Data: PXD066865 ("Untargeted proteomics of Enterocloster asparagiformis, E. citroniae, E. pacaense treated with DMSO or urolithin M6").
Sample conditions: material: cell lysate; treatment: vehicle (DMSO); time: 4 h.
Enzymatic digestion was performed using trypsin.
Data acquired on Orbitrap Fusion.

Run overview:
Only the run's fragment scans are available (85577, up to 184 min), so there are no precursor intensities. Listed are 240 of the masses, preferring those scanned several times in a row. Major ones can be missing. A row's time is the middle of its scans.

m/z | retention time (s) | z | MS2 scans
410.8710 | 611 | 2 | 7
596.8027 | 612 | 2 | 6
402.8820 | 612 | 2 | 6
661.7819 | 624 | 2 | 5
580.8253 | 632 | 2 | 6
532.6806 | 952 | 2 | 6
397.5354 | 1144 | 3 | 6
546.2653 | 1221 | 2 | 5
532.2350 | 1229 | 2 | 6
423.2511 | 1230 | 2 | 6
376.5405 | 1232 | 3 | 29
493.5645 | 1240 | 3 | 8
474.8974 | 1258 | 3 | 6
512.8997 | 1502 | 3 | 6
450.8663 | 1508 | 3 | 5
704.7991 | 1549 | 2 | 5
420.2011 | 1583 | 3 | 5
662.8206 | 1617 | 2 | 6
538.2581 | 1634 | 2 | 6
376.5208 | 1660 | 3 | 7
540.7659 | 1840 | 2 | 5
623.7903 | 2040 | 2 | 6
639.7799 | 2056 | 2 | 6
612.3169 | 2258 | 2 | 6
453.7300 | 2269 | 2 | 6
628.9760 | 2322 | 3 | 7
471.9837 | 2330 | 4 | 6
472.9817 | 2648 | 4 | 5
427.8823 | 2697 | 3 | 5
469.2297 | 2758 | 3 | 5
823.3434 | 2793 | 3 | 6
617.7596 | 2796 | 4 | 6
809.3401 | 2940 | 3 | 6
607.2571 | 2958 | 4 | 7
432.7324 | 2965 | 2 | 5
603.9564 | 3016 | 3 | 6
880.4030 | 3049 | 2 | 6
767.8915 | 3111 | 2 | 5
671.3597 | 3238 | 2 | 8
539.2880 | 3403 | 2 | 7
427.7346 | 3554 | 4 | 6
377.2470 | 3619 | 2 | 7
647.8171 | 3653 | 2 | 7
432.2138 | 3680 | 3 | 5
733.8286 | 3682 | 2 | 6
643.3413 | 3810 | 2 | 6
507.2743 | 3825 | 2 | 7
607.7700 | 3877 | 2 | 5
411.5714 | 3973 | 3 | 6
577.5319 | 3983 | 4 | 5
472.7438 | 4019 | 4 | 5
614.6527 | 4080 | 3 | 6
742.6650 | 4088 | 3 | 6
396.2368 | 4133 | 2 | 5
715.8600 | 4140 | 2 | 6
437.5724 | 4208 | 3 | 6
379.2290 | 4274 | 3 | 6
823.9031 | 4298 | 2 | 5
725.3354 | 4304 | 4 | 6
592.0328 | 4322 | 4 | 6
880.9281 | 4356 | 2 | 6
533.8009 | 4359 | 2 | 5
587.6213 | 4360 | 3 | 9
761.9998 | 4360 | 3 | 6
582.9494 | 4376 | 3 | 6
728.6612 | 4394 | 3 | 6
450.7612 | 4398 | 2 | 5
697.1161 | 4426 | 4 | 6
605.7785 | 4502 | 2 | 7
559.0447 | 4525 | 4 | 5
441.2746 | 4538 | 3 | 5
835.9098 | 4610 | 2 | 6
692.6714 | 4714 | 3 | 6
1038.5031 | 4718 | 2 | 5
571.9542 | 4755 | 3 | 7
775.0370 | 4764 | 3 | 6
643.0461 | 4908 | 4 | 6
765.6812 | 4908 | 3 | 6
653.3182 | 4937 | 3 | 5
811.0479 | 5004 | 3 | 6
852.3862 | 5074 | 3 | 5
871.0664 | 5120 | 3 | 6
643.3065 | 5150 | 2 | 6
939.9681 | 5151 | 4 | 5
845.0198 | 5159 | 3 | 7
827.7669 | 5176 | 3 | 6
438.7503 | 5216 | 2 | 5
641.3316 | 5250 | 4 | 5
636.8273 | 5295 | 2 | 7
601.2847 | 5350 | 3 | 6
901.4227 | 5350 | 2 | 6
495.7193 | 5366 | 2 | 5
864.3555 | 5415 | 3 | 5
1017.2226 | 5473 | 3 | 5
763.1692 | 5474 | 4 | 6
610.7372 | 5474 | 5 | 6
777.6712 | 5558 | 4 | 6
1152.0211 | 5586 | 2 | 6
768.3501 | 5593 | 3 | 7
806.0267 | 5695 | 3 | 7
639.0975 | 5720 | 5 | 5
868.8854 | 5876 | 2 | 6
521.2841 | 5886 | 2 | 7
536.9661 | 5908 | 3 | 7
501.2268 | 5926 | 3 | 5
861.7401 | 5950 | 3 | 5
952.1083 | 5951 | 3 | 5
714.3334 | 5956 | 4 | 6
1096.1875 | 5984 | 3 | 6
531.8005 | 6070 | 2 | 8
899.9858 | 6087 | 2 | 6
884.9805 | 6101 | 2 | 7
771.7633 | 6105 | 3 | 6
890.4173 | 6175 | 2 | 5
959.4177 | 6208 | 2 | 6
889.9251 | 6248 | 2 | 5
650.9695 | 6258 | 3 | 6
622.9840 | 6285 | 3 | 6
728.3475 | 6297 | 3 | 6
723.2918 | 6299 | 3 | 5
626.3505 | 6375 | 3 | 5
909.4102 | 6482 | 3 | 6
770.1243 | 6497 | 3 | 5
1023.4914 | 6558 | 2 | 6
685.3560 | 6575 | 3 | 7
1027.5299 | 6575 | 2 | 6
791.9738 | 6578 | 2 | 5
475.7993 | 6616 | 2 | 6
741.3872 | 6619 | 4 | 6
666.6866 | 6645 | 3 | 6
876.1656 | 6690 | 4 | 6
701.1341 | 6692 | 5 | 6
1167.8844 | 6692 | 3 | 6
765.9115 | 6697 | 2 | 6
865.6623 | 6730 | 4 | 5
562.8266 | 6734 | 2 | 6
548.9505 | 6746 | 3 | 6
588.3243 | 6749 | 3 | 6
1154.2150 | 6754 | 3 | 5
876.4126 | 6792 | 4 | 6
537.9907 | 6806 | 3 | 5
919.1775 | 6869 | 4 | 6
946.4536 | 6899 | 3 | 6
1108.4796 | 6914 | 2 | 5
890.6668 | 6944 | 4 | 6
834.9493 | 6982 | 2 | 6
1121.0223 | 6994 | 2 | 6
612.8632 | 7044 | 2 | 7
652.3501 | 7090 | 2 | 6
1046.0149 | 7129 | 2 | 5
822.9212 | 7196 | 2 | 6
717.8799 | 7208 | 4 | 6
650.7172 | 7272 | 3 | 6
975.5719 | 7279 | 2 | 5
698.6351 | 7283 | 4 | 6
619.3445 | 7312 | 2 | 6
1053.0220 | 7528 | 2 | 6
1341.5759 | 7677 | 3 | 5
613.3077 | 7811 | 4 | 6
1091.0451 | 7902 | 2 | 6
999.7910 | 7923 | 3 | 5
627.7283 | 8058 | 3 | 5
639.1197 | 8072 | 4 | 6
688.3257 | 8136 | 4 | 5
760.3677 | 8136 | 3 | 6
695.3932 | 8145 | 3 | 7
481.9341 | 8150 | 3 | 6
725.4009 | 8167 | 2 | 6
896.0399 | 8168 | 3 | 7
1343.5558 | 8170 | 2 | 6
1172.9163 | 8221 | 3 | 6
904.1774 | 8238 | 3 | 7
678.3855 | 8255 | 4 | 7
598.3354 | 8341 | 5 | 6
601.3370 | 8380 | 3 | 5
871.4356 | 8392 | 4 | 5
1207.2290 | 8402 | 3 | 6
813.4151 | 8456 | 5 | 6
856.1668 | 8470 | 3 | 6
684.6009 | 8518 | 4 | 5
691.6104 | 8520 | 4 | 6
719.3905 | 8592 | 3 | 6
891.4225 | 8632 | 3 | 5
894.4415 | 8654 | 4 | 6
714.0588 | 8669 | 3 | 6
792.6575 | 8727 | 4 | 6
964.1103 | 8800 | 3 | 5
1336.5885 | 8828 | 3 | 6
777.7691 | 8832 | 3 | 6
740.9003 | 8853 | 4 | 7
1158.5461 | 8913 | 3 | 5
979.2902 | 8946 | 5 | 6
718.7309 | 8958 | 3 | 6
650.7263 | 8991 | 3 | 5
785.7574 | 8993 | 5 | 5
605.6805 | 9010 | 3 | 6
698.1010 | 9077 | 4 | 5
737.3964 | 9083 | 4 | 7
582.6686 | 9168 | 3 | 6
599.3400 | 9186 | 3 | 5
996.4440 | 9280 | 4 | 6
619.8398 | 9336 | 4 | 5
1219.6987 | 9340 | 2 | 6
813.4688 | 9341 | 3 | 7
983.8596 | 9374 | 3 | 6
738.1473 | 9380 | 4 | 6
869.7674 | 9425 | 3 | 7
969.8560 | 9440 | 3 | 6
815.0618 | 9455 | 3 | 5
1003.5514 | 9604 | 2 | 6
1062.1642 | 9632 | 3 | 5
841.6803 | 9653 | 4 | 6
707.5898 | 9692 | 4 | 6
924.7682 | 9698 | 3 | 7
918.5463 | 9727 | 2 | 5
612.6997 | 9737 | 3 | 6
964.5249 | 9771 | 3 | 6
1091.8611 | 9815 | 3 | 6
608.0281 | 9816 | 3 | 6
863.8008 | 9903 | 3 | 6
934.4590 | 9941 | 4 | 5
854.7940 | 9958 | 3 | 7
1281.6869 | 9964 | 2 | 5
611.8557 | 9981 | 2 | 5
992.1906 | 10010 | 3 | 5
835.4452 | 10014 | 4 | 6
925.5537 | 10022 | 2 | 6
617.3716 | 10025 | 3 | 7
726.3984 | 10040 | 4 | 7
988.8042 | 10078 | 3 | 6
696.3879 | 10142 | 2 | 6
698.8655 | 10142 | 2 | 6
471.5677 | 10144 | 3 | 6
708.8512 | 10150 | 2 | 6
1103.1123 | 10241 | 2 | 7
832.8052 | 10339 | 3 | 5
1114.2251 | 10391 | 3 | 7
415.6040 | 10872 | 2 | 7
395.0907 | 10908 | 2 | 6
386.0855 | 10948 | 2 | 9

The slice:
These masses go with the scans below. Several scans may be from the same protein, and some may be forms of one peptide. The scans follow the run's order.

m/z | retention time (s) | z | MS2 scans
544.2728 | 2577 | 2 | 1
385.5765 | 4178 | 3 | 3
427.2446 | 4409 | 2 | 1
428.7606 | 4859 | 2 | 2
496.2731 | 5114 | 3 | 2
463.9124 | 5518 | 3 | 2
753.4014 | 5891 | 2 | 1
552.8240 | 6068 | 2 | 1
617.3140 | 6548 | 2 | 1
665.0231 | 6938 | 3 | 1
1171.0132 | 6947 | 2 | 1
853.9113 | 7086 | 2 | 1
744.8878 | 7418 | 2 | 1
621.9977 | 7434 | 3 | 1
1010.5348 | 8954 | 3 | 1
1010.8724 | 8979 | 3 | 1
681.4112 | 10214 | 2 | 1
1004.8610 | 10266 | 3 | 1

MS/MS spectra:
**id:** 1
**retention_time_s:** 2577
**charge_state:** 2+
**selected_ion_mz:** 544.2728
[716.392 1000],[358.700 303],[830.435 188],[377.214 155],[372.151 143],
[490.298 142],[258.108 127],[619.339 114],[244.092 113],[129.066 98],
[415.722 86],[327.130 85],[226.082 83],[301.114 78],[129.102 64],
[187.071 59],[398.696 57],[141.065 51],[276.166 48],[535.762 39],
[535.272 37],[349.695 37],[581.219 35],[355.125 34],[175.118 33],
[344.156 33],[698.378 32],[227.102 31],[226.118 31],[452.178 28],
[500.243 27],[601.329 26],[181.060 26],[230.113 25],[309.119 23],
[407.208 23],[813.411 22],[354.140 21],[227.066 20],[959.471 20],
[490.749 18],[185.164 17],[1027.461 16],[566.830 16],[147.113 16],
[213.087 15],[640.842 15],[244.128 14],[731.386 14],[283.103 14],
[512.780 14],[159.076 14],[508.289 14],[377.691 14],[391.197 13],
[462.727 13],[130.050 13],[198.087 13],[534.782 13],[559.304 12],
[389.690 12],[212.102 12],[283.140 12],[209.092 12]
Interpreted peaks: {"129.066": "b2", "159.076": "GE-CO internal", "175.118": "y1", "187.071": "GE internal", "209.092": "PE-H2O internal", "212.102": "NP internal", "226.082": "EN-H2O internal", "227.102": "PE internal", "230.113": "a3", "244.092": "EN internal", "258.108": "b3", "276.166": "y2", "283.103": "GEN-H2O internal", "301.114": "GEN internal", "344.156": "a4", "349.695": "y6-H2O²⁺", "354.140": "b4-H2O", "355.125": "b4-NH3", "358.700": "y6²⁺", "372.151": "b4", "377.214": "y3", "407.208": "y7-NH3²⁺", "415.722": "y7²⁺", "452.178": "b5-NH3", "490.298": "y4", "500.243": "y9-NH3²⁺", "535.762": "precursor-NH3²⁺", "581.219": "b6-NH3", "601.329": "y5-H2O", "619.339": "y5", "698.378": "y6-H2O", "716.392": "y6", "813.411": "y7-NH3", "830.435": "y7", "959.471": "y8"}
Top candidate: AGENPELTTR, near certain, 99%

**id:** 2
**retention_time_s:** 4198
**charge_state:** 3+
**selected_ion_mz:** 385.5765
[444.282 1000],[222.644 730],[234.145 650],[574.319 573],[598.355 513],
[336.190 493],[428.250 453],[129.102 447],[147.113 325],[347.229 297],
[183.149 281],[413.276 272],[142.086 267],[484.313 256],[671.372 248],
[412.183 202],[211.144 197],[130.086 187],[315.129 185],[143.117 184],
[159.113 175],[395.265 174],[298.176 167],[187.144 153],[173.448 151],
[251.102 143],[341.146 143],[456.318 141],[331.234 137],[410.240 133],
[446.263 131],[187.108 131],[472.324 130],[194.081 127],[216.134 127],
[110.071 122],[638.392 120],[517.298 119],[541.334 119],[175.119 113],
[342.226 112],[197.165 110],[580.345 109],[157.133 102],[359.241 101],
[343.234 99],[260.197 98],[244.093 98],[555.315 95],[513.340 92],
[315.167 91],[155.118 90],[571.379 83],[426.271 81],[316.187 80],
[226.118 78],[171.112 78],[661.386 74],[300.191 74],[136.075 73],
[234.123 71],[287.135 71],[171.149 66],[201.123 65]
Interpreted peaks: {"129.102": "y1-H2O", "130.086": "y1-NH3", "143.117": "a2", "147.113": "y1", "171.112": "b2", "216.134": "y2-H2O", "222.644": "y4²⁺", "234.145": "y2", "298.176": "PLS internal", "347.229": "y3", "410.240": "b4-H2O", "426.271": "y4-H2O", "428.250": "b4", "444.282": "y4", "513.340": "a5", "541.334": "b5", "580.345": "b6-H2O", "598.355": "b6"}
Top candidate: AVKELGIPLSK, near certain, 99%

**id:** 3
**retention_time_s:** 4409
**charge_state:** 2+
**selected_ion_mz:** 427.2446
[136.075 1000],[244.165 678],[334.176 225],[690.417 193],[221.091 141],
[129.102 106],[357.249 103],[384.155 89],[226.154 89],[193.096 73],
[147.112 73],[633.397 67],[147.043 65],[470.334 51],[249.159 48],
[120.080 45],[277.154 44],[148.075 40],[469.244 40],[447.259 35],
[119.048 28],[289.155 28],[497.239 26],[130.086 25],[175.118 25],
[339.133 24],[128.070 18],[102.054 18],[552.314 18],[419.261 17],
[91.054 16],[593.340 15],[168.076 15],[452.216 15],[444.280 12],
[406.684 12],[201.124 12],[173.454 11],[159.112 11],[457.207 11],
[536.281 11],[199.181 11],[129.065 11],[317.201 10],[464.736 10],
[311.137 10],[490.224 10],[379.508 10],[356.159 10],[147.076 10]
Interpreted peaks: {"129.102": "y1-H2O", "130.086": "y1-NH3", "136.075": "immonium Y", "147.112": "y1", "193.096": "a2", "221.091": "b2", "226.154": "y2-H2O", "244.165": "y2", "249.159": "YI-CO internal", "277.154": "YI internal", "317.201": "y5²⁺", "334.176": "GYI internal", "356.159": "a3", "357.249": "y3", "384.155": "b3", "447.259": "GYII internal", "469.244": "a4", "470.334": "y4", "497.239": "b4", "633.397": "y5", "690.417": "y6"}
Top candidate: YGYIIPK, near certain, 99%

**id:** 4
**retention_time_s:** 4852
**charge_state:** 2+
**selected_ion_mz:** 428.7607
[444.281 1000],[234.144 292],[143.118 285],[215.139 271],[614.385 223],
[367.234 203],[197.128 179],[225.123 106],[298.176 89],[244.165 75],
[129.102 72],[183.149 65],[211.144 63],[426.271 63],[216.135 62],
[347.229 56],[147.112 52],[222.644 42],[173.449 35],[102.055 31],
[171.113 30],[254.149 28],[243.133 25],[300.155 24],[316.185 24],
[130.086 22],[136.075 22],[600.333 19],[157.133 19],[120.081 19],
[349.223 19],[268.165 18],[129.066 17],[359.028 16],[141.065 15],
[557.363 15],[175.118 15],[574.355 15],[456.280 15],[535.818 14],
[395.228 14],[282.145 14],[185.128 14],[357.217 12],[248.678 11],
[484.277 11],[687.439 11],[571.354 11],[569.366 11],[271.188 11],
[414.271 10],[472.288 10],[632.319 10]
Relative to scan 2, this peptide measures about 298.20 Da lighter. Recurring here: that scan's y1, y2, y3, y4 and y4²⁺. Moved by the same mass: that scan's b5 to 243.133 (b2 here), b6 to 300.155 (b3 here).
Interpreted peaks: {"102.055": "a1", "129.102": "y1-H2O", "130.086": "y1-NH3", "143.118": "LG-CO internal", "147.112": "y1", "171.113": "LG internal", "183.149": "IP-CO internal", "211.144": "IP internal", "215.139": "a2", "216.135": "y2-H2O", "222.644": "y4²⁺", "225.123": "b2-H2O", "234.144": "y2", "243.133": "b2", "268.165": "GIP internal", "282.145": "b3-H2O", "298.176": "PLS internal", "300.155": "b3", "347.229": "y3", "395.228": "b4-H2O", "426.271": "y4-H2O", "444.281": "y4", "557.363": "y5", "614.385": "y6"}
Top candidate: ELGIPLSK, near certain, 99%

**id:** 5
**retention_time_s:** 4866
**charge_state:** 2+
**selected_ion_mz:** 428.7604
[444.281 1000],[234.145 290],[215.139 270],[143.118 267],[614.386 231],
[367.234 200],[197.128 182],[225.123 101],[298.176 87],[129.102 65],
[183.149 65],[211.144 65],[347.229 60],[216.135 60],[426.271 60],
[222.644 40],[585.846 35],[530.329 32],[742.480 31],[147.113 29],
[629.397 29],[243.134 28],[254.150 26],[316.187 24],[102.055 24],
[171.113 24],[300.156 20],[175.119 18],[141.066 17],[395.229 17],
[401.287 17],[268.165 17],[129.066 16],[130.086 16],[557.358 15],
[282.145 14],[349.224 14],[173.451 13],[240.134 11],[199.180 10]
The same precursor as scan 4 and at about the same time. Shared peaks include scan 4's b2, b3, y1, y2, y3, y4, y4²⁺ and y6.
Interpreted peaks: {"102.055": "a1", "129.102": "y1-H2O", "130.086": "y1-NH3", "143.118": "LG-CO internal", "147.113": "y1", "171.113": "LG internal", "183.149": "IP-CO internal", "211.144": "IP internal", "215.139": "a2", "216.135": "y2-H2O", "222.644": "y4²⁺", "225.123": "b2-H2O", "234.145": "y2", "243.134": "b2", "268.165": "GIP internal", "282.145": "b3-H2O", "298.176": "PLS internal", "300.156": "b3", "347.229": "y3", "395.229": "b4-H2O", "426.271": "y4-H2O", "444.281": "y4", "614.386": "y6"}
Top candidate: ELGIPLSK, near certain, 99%

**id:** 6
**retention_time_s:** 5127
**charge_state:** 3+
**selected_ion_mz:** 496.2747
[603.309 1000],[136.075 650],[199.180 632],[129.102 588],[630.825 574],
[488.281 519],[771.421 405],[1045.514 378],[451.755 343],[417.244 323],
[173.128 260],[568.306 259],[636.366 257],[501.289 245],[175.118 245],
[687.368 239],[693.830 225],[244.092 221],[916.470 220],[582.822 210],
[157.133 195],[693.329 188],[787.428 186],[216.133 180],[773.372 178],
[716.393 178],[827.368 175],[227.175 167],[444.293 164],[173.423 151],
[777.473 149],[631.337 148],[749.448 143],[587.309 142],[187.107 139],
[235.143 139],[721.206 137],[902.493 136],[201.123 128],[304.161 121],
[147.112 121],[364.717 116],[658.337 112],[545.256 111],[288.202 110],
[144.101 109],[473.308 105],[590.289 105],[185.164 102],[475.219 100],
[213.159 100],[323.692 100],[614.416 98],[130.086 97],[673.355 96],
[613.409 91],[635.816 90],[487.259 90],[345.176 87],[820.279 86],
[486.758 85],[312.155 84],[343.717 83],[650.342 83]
Interpreted peaks: {"173.128": "IS-CO internal", "175.118": "y1", "199.180": "a2", "201.123": "IS internal", "216.133": "SK internal", "227.175": "b2", "304.161": "y2", "345.176": "SKE internal", "417.244": "y3", "488.281": "y4", "587.309": "y10²⁺", "603.309": "y5", "630.825": "y11²⁺", "687.368": "y12²⁺", "716.393": "y6", "771.421": "b7", "787.428": "y7", "916.470": "y8", "1045.514": "y9"}
Top candidate: LISKEEALDALER, near certain, 99%

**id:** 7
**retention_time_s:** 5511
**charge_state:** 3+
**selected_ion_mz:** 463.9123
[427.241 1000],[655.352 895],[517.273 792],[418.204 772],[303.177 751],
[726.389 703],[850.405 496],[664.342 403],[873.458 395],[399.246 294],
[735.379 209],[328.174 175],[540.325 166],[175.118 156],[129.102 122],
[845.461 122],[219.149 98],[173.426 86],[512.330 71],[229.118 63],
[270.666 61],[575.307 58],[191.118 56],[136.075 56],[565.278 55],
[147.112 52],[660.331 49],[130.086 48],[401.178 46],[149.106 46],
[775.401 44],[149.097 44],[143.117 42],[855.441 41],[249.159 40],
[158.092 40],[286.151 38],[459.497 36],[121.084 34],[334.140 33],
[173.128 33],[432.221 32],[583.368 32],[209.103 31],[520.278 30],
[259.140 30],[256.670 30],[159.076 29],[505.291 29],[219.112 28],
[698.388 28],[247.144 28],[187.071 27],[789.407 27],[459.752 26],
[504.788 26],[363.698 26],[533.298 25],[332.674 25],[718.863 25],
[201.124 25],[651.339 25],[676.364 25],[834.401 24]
Interpreted peaks: {"158.092": "y1-NH3", "159.076": "DA-CO internal", "175.118": "y1", "187.071": "DA internal", "191.118": "AF-CO internal", "201.124": "ID-CO internal", "219.112": "AF internal", "219.149": "FV-CO internal", "229.118": "ID internal", "247.144": "FV internal", "259.140": "y5²⁺", "270.666": "b5²⁺", "286.151": "y3-NH3", "303.177": "y3", "328.174": "b3", "332.674": "y6²⁺", "334.140": "DAF internal", "363.698": "b7²⁺", "399.246": "a4", "401.178": "y4-NH3", "418.204": "y4", "427.241": "b4", "512.330": "a5", "517.273": "y5", "540.325": "b5", "655.352": "b6", "664.342": "y6", "726.389": "b7", "735.379": "y7", "845.461": "a8", "850.405": "y8", "855.441": "b8-H2O", "873.458": "b8"}
Top candidate: RGNVIDAFVDGAR, near certain, 99%

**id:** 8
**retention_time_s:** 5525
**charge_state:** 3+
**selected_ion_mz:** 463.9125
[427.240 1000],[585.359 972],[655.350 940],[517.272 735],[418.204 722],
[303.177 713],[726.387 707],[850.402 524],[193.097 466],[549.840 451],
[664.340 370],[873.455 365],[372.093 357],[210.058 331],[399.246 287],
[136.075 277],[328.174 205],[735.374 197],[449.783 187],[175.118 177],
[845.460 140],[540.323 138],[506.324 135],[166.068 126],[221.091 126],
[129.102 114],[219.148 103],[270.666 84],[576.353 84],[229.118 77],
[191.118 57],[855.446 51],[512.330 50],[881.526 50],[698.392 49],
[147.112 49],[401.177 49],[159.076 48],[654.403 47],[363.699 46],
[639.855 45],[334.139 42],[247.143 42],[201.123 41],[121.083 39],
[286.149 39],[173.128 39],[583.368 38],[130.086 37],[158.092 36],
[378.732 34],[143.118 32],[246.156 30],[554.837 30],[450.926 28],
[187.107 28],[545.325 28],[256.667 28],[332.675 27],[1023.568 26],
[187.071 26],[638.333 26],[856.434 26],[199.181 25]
Same precursor as scan 7 and at about the same time. The peaks in common include that scan's y1, y3, y4, y5, y6, y6²⁺, y7 and y8.
Interpreted peaks: {"158.092": "y1-NH3", "159.076": "DA-CO internal", "175.118": "y1", "187.071": "DA internal", "201.123": "ID-CO internal", "219.148": "FV-CO internal", "229.118": "ID internal", "246.156": "y2", "247.143": "FV internal", "270.666": "b5²⁺", "286.149": "y3-NH3", "303.177": "y3", "328.174": "b3", "332.675": "y6²⁺", "334.139": "DAF internal", "363.699": "b7²⁺", "399.246": "a4", "401.177": "y4-NH3", "418.204": "y4", "427.240": "b4", "512.330": "a5", "517.272": "y5", "540.323": "b5", "655.350": "b6", "664.340": "y6", "698.392": "a7", "726.387": "b7", "735.374": "y7", "845.460": "a8", "850.402": "y8", "855.446": "b8-H2O", "856.434": "b8-NH3", "873.455": "b8"}
Top candidate: RGNVIDAFVDGAR, near certain, 99%

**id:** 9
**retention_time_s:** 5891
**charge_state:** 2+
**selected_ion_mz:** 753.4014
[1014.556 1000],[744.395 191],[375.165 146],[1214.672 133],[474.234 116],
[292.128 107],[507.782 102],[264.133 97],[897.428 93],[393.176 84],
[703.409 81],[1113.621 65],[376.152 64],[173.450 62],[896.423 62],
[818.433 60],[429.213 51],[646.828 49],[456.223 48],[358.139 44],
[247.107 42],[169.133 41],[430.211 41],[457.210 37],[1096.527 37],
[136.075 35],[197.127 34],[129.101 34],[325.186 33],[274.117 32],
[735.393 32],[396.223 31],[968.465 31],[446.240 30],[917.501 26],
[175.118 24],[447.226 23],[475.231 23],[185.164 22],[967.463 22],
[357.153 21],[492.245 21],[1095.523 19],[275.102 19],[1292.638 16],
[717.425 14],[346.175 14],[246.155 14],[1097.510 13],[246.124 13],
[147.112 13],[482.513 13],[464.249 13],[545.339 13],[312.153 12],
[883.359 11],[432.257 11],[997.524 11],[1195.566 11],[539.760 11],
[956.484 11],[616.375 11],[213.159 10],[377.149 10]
Interpreted peaks: {"136.075": "immonium Y", "169.133": "VP-CO internal", "175.118": "y1", "197.127": "VP internal", "264.133": "a2", "274.117": "b2-H2O", "275.102": "b2-NH3", "292.128": "b2", "312.153": "PVD internal", "375.165": "b3-H2O", "376.152": "b3-NH3", "393.176": "b3", "432.257": "y4", "464.249": "a4", "474.234": "b4-H2O", "492.245": "b4", "507.782": "y10²⁺", "545.339": "y5", "616.375": "y6", "703.409": "y7", "744.395": "precursor-H2O²⁺", "818.433": "y8", "917.501": "y9", "997.524": "y10-NH3", "1014.556": "y10", "1113.621": "y11", "1214.672": "y12"}
Top candidate: QYTVPVDSALASVR, near certain, 99%

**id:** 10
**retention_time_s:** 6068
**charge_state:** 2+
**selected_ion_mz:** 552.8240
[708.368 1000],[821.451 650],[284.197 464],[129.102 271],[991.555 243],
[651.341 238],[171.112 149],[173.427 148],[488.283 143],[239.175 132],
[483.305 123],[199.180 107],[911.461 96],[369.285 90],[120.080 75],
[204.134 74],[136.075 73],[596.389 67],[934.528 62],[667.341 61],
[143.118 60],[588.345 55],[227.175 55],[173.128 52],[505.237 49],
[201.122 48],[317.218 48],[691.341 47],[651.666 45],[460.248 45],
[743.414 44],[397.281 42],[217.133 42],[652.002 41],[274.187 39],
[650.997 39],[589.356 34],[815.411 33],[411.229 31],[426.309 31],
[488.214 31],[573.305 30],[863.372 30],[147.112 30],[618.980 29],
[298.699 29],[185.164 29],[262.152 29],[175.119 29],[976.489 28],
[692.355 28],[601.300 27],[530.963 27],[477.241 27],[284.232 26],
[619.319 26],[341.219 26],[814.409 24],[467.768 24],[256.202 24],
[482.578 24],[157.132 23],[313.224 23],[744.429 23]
Interpreted peaks: {"129.102": "y1-H2O", "136.075": "immonium Y", "143.118": "a2", "147.112": "y1", "171.112": "b2", "199.180": "IL-CO internal", "204.134": "y2", "227.175": "IL internal", "256.202": "a3", "284.197": "b3", "317.218": "y3", "341.219": "GILG internal", "369.285": "a4", "397.281": "b4", "411.229": "y8²⁺", "467.768": "y9²⁺", "488.283": "y5", "651.341": "y6", "691.341": "y7-NH3", "708.368": "y7", "821.451": "y8", "934.528": "y9", "991.555": "y10"}
Top candidate: IGILGYGNLGK, near certain, 99%

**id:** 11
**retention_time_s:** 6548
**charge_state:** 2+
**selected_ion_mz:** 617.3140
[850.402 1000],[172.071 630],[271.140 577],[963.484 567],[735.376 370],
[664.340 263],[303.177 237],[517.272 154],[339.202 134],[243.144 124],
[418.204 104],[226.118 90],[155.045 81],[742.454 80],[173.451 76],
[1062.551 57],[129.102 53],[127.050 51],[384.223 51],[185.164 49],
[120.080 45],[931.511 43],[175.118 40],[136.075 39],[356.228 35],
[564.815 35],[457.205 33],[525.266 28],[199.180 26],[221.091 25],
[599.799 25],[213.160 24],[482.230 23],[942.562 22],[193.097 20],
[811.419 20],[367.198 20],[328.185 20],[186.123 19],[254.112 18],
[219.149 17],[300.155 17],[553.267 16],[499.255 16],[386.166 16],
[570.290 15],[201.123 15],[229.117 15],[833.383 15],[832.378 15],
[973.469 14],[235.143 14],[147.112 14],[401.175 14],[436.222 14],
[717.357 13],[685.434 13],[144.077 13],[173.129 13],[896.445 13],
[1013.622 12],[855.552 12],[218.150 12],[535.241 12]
Against scan 7, the neutral mass is about 156.10 Da lighter. Recurring here: that scan's y1, y3, y4, y5, y6, y7 and y8. Shifted by that mass: that scan's b3 to 172.071 (b2 here), b4 to 271.140 (b3 here), b5 to 384.223 (b4 here), b6 to 499.255 (b5 here), b7 to 570.290 (b6 here).
Interpreted peaks: {"120.080": "immonium F", "144.077": "a2", "155.045": "b2-NH3", "172.071": "b2", "175.118": "y1", "185.164": "VI-CO internal", "201.123": "ID-CO internal", "213.160": "VI internal", "229.117": "ID internal", "243.144": "a3", "254.112": "b3-NH3", "271.140": "b3", "300.155": "IDA internal", "303.177": "y3", "328.185": "VID internal", "356.228": "a4", "367.198": "b4-NH3", "384.223": "b4", "401.175": "y4-NH3", "418.204": "y4", "499.255": "b5", "517.272": "y5", "570.290": "b6", "664.340": "y6", "717.357": "b7", "735.376": "y7", "833.383": "y8-NH3", "850.402": "y8", "963.484": "y9", "1062.551": "y10"}
Top candidate: GNVIDAFVDGAR, near certain, 99%

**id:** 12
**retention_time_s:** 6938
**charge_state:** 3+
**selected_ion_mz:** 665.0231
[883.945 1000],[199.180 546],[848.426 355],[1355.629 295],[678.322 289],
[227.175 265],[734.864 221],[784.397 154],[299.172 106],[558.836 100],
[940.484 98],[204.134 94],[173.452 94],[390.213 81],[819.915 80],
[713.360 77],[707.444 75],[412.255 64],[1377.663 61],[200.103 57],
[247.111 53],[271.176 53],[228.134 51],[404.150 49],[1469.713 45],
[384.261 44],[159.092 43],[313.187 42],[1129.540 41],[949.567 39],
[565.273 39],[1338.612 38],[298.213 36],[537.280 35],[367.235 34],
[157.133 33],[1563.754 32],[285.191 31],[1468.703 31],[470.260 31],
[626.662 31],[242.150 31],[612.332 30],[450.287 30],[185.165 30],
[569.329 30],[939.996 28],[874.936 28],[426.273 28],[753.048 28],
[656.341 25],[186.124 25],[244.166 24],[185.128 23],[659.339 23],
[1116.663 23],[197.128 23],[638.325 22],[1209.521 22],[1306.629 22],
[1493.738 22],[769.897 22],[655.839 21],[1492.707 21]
Interpreted peaks: {"157.133": "LA-CO internal", "159.092": "immonium W", "185.128": "LA internal", "186.124": "y2-H2O", "199.180": "a2", "200.103": "AGA internal", "204.134": "y2", "227.175": "b2", "228.134": "GAV internal", "242.150": "LAG internal", "298.213": "b3", "299.172": "AGAV internal", "313.187": "LAGA internal", "390.213": "y3", "426.273": "b5", "537.280": "y4", "565.273": "y9²⁺", "638.325": "y5", "678.322": "y11²⁺", "734.864": "y12²⁺", "784.397": "y13²⁺", "819.915": "y14²⁺", "848.426": "y15²⁺", "874.936": "y16-H2O²⁺", "883.945": "y16²⁺", "940.484": "y17²⁺", "1129.540": "y9", "1338.612": "y11-NH3", "1355.629": "y11"}
Top candidate: LLAGAVLPEGRDYTFWGK, near certain, 99%

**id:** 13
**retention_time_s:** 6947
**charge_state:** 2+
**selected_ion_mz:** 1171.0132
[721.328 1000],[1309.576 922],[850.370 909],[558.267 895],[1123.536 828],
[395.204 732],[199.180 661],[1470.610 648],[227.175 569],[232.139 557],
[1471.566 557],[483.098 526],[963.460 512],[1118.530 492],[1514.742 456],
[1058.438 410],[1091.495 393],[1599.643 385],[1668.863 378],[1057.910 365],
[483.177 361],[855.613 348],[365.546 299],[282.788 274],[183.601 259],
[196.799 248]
Interpreted peaks: {"199.180": "a2", "227.175": "b2", "232.139": "y2", "395.204": "y3", "558.267": "y4", "721.328": "y5", "850.370": "y6", "963.460": "y7", "1057.910": "y18²⁺", "1309.576": "y11", "1470.610": "y12", "1599.643": "y13"}
Top candidate: LILGTDEEC[+58.0055]GSSDIEYYYGR, very likely, 90%

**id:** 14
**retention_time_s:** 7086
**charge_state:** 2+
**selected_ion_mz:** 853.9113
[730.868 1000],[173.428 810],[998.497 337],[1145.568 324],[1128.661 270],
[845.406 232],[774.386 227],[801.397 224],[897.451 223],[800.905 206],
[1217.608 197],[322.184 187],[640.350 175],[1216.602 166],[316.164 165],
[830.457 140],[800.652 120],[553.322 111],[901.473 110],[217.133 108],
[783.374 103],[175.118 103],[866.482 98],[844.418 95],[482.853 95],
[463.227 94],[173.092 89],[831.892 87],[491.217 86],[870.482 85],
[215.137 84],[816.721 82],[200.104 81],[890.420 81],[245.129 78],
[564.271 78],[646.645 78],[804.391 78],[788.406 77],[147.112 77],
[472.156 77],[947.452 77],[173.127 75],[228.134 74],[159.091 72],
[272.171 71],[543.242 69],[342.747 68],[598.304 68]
Interpreted peaks: no ion series assigned
Top candidate: not identified

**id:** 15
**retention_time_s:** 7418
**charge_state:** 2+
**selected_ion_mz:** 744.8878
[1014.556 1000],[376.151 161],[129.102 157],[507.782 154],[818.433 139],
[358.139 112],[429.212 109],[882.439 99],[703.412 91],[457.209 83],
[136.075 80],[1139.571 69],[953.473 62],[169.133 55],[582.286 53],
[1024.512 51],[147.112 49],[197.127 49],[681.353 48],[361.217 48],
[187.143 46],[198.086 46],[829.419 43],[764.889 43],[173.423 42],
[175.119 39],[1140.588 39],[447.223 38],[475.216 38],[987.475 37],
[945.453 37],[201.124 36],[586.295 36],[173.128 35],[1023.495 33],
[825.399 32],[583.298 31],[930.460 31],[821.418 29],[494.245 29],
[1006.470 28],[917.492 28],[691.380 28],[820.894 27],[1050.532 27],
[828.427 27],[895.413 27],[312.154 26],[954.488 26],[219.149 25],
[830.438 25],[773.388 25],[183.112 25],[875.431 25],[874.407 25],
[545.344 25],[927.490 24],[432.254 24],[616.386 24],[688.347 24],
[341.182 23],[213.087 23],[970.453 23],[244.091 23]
Compared with scan 9, this peptide measures about 17.03 Da lighter. The peaks in common include that scan's y4, y5, y6, y7, y8, y9, y10 and y10²⁺. Moved by the same mass: scan 9's b3 to 376.151, b4 to 475.216.
Interpreted peaks: {"136.075": "immonium Y", "169.133": "VP-CO internal", "173.128": "TV-CO internal", "175.119": "y1", "183.112": "TV-H2O internal", "197.127": "VP internal", "201.124": "TV internal", "312.154": "PVD internal", "358.139": "b3-H2O", "361.217": "y3", "376.151": "b3", "432.254": "y4", "447.223": "a4", "457.209": "b4-H2O", "475.216": "b4", "507.782": "y10²⁺", "545.344": "y5", "616.386": "y6", "703.412": "y7", "818.433": "y8", "917.492": "y9", "1014.556": "y10"}
Top candidate: (-17.03)-QYTVPVDSALASVR, near certain, 99%

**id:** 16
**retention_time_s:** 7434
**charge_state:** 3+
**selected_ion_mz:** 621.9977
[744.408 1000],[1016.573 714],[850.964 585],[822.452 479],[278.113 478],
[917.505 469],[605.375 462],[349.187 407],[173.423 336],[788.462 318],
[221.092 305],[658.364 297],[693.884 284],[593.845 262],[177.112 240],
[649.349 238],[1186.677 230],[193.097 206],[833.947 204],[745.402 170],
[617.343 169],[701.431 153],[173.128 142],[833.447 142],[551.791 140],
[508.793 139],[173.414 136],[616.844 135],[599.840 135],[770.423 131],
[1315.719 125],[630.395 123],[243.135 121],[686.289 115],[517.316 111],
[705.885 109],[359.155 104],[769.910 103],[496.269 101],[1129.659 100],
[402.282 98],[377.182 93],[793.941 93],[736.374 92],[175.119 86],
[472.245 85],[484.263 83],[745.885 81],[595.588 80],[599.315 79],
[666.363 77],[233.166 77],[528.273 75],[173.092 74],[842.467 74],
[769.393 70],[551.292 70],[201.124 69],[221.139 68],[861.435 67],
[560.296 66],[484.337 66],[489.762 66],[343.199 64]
Interpreted peaks: {"173.092": "TA internal", "173.128": "VT-CO internal", "175.119": "y1", "193.097": "a2", "201.124": "VT internal", "221.092": "b2", "278.113": "b3", "343.199": "DKV internal", "349.187": "a4", "359.155": "TAEG internal", "377.182": "b4", "402.282": "y3", "508.793": "y9²⁺", "593.845": "y11²⁺", "630.395": "y5", "658.364": "y12²⁺", "693.884": "y13²⁺", "701.431": "y6", "744.408": "y14²⁺", "788.462": "y7", "793.941": "y15²⁺", "822.452": "y16²⁺", "850.964": "y17²⁺", "917.505": "y8", "1016.573": "y9", "1129.659": "y10", "1186.677": "y11", "1315.719": "y12"}
Top candidate: YGGVTAEGIVESALDKVR, near certain, 99%

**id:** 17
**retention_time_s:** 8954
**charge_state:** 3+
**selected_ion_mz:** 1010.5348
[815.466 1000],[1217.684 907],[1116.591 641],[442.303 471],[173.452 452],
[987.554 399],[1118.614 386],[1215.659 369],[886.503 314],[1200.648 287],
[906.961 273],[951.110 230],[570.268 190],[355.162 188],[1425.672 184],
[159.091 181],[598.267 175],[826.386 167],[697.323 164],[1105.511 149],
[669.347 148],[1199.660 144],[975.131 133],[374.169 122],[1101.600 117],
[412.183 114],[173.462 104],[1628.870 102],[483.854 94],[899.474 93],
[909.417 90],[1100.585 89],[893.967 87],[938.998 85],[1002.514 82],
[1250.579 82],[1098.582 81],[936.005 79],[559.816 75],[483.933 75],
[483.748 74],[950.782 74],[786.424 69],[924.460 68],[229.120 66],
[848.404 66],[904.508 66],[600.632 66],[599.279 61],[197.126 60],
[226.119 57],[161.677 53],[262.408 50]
Interpreted peaks: {"159.091": "immonium W", "226.119": "PAG internal", "229.120": "LD internal", "355.162": "PAGE internal", "374.169": "PFE internal", "412.183": "PAGEG internal", "442.303": "y4", "559.816": "b10²⁺", "786.424": "b15²⁺", "815.466": "y7", "886.503": "y8", "899.474": "b17-NH3²⁺", "906.961": "y17²⁺", "987.554": "y9", "1002.514": "b9-NH3", "1098.582": "y10-H2O", "1101.600": "b10-NH3", "1116.591": "y10", "1118.614": "b10", "1199.660": "b11-H2O", "1200.648": "b11-NH3", "1215.659": "y11", "1217.684": "b11", "1628.870": "b16"}
Top candidate: QLDILAHLDVVPAGEGWVETAPFEPVVK, very likely, 90%

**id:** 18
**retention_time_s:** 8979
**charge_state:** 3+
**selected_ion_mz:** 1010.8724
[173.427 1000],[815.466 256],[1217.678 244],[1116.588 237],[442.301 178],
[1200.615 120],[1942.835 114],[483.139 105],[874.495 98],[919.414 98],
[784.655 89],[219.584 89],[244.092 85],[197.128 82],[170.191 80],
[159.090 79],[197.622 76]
Interpreted peaks: {"159.090": "immonium W", "244.092": "GEG internal", "442.301": "y4", "815.466": "y7", "1116.588": "y10", "1217.678": "b11"}
Top candidate: QLDILAHLDVVPAGEGWVETAPFEPVVK selected as M+1, toss-up, 60%

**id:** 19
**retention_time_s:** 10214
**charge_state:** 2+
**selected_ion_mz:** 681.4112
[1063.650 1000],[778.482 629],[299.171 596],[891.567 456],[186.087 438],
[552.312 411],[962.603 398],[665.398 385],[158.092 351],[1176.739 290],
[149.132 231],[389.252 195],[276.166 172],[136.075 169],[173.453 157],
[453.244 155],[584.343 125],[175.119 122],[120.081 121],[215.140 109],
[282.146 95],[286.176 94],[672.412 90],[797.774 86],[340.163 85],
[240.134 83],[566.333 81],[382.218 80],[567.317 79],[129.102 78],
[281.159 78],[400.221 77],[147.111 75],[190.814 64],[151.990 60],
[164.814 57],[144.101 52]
Interpreted peaks: {"136.075": "immonium Y", "158.092": "a2", "175.119": "y1", "186.087": "b2", "215.140": "LT internal", "276.166": "y2", "281.159": "b3-H2O", "282.146": "b3-NH3", "286.176": "ALT internal", "299.171": "b3", "389.252": "y3", "400.221": "b4", "453.244": "b5-H2O", "552.312": "y4", "566.333": "b6-H2O", "567.317": "b6-NH3", "584.343": "b6", "665.398": "y5", "672.412": "precursor-H2O²⁺", "778.482": "y6", "891.567": "y7", "962.603": "y8", "1063.650": "y9", "1176.739": "y10"}
Top candidate: NALTALLLYLTR, near certain, 99%

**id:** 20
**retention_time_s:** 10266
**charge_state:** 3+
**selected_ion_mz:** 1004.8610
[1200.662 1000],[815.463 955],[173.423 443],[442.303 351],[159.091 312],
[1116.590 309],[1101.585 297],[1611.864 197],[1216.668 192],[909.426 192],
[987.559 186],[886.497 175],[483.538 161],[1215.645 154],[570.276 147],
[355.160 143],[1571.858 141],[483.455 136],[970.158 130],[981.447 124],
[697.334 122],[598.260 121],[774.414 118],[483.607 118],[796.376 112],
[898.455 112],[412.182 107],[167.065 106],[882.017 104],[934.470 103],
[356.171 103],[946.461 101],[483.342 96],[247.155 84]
Compared with scan 17, the neutral mass is about 17.02 Da lighter. Recurring here: scan 17's y4, y7, y8, y9, y10 and y11. Shifted by that mass: scan 17's b10 to 1101.585, b11 to 1200.662, b16 to 1611.864.
Interpreted peaks: {"159.091": "immonium W", "355.160": "PAGE internal", "412.182": "PAGEG internal", "442.303": "y4", "598.260": "PAGEGW internal", "774.414": "b7", "815.463": "y7", "886.497": "y8", "898.455": "y17-NH3²⁺", "987.559": "y9", "1101.585": "b10", "1116.590": "y10", "1200.662": "b11", "1215.645": "y11", "1611.864": "b16"}
Top candidate: (-17.03)-QLDILAHLDVVPAGEGWVETAPFEPVVK, very likely, 90%

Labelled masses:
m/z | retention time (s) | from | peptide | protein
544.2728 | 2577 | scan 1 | AGENPELTTR | Meso-diaminopimelate D-dehydrogenase (C0D410)
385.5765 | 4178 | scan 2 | AVKELGIPLSK | pepV
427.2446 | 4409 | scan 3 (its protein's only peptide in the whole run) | YGYIIPK | Putative mannose-1-phosphate guanylyltransferase/mannose-6-phosphate isomerase (C0CVP4) (rests on one peptide)
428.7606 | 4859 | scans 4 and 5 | ELGIPLSK | pepV
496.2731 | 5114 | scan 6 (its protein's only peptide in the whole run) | LISKEEALDALER | 4Fe-4S dicluster domain-containing protein (A0A3E2V896) (rests on one peptide)
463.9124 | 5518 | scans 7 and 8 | RGNVIDAFVDGAR | Transporter gate domain protein (C0CUC9)
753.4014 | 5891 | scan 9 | QYTVPVDSALASVR | Meso-diaminopimelate D-dehydrogenase (C0D410)
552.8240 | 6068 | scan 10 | IGILGYGNLGK | Meso-diaminopimelate D-dehydrogenase (C0D410)
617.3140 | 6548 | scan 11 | GNVIDAFVDGAR | Transporter gate domain protein (C0CUC9)
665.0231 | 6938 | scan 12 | LLAGAVLPEGRDYTFWGK | Meso-diaminopimelate D-dehydrogenase (C0D410)
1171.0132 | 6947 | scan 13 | LILGTDEEC[+58.0055]GSSDIEYYYGR | pepV
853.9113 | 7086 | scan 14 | unknown | -
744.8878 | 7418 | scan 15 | (-17.03)-QYTVPVDSALASVR | Meso-diaminopimelate D-dehydrogenase (C0D410)
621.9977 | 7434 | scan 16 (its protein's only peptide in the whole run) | YGGVTAEGIVESALDKVR | ispG (rests on one peptide)
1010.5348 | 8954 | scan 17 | QLDILAHLDVVPAGEGWVETAPFEPVVK | pepV
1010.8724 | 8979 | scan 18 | QLDILAHLDVVPAGEGWVETAPFEPVVK selected as M+1 (uncertain) | pepV, if the peptide is right
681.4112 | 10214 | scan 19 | NALTALLLYLTR | pepV
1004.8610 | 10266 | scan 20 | (-17.03)-QLDILAHLDVVPAGEGWVETAPFEPVVK | pepV

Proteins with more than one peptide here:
- Scans 1, 9, 10, 12 and 15: 4 peptides of Meso-diaminopimelate D-dehydrogenase (CLOSTASPAR_04002, C0D410, [Clostridium] asparagiforme). These scans cover residues 5-15, 133-150 and 171-194 of its 328 residues.
- Scans 2, 4, 5, 13, 17, 19 and 20: 5 peptides of Dipeptidase PepV (pepV, A0ABV1DE02, Enterocloster hominis). These scans cover residues 81-108, 133-143, 147-166 and 278-289 of its 468 residues. Scan 18 may belong here too.
- Scans 7, 8 and 11: 2 peptides of Transporter gate domain protein (CLOSTASPAR_00578, C0CUC9, [Clostridium] asparagiforme). These scans cover residues 9-21 of its 157 residues.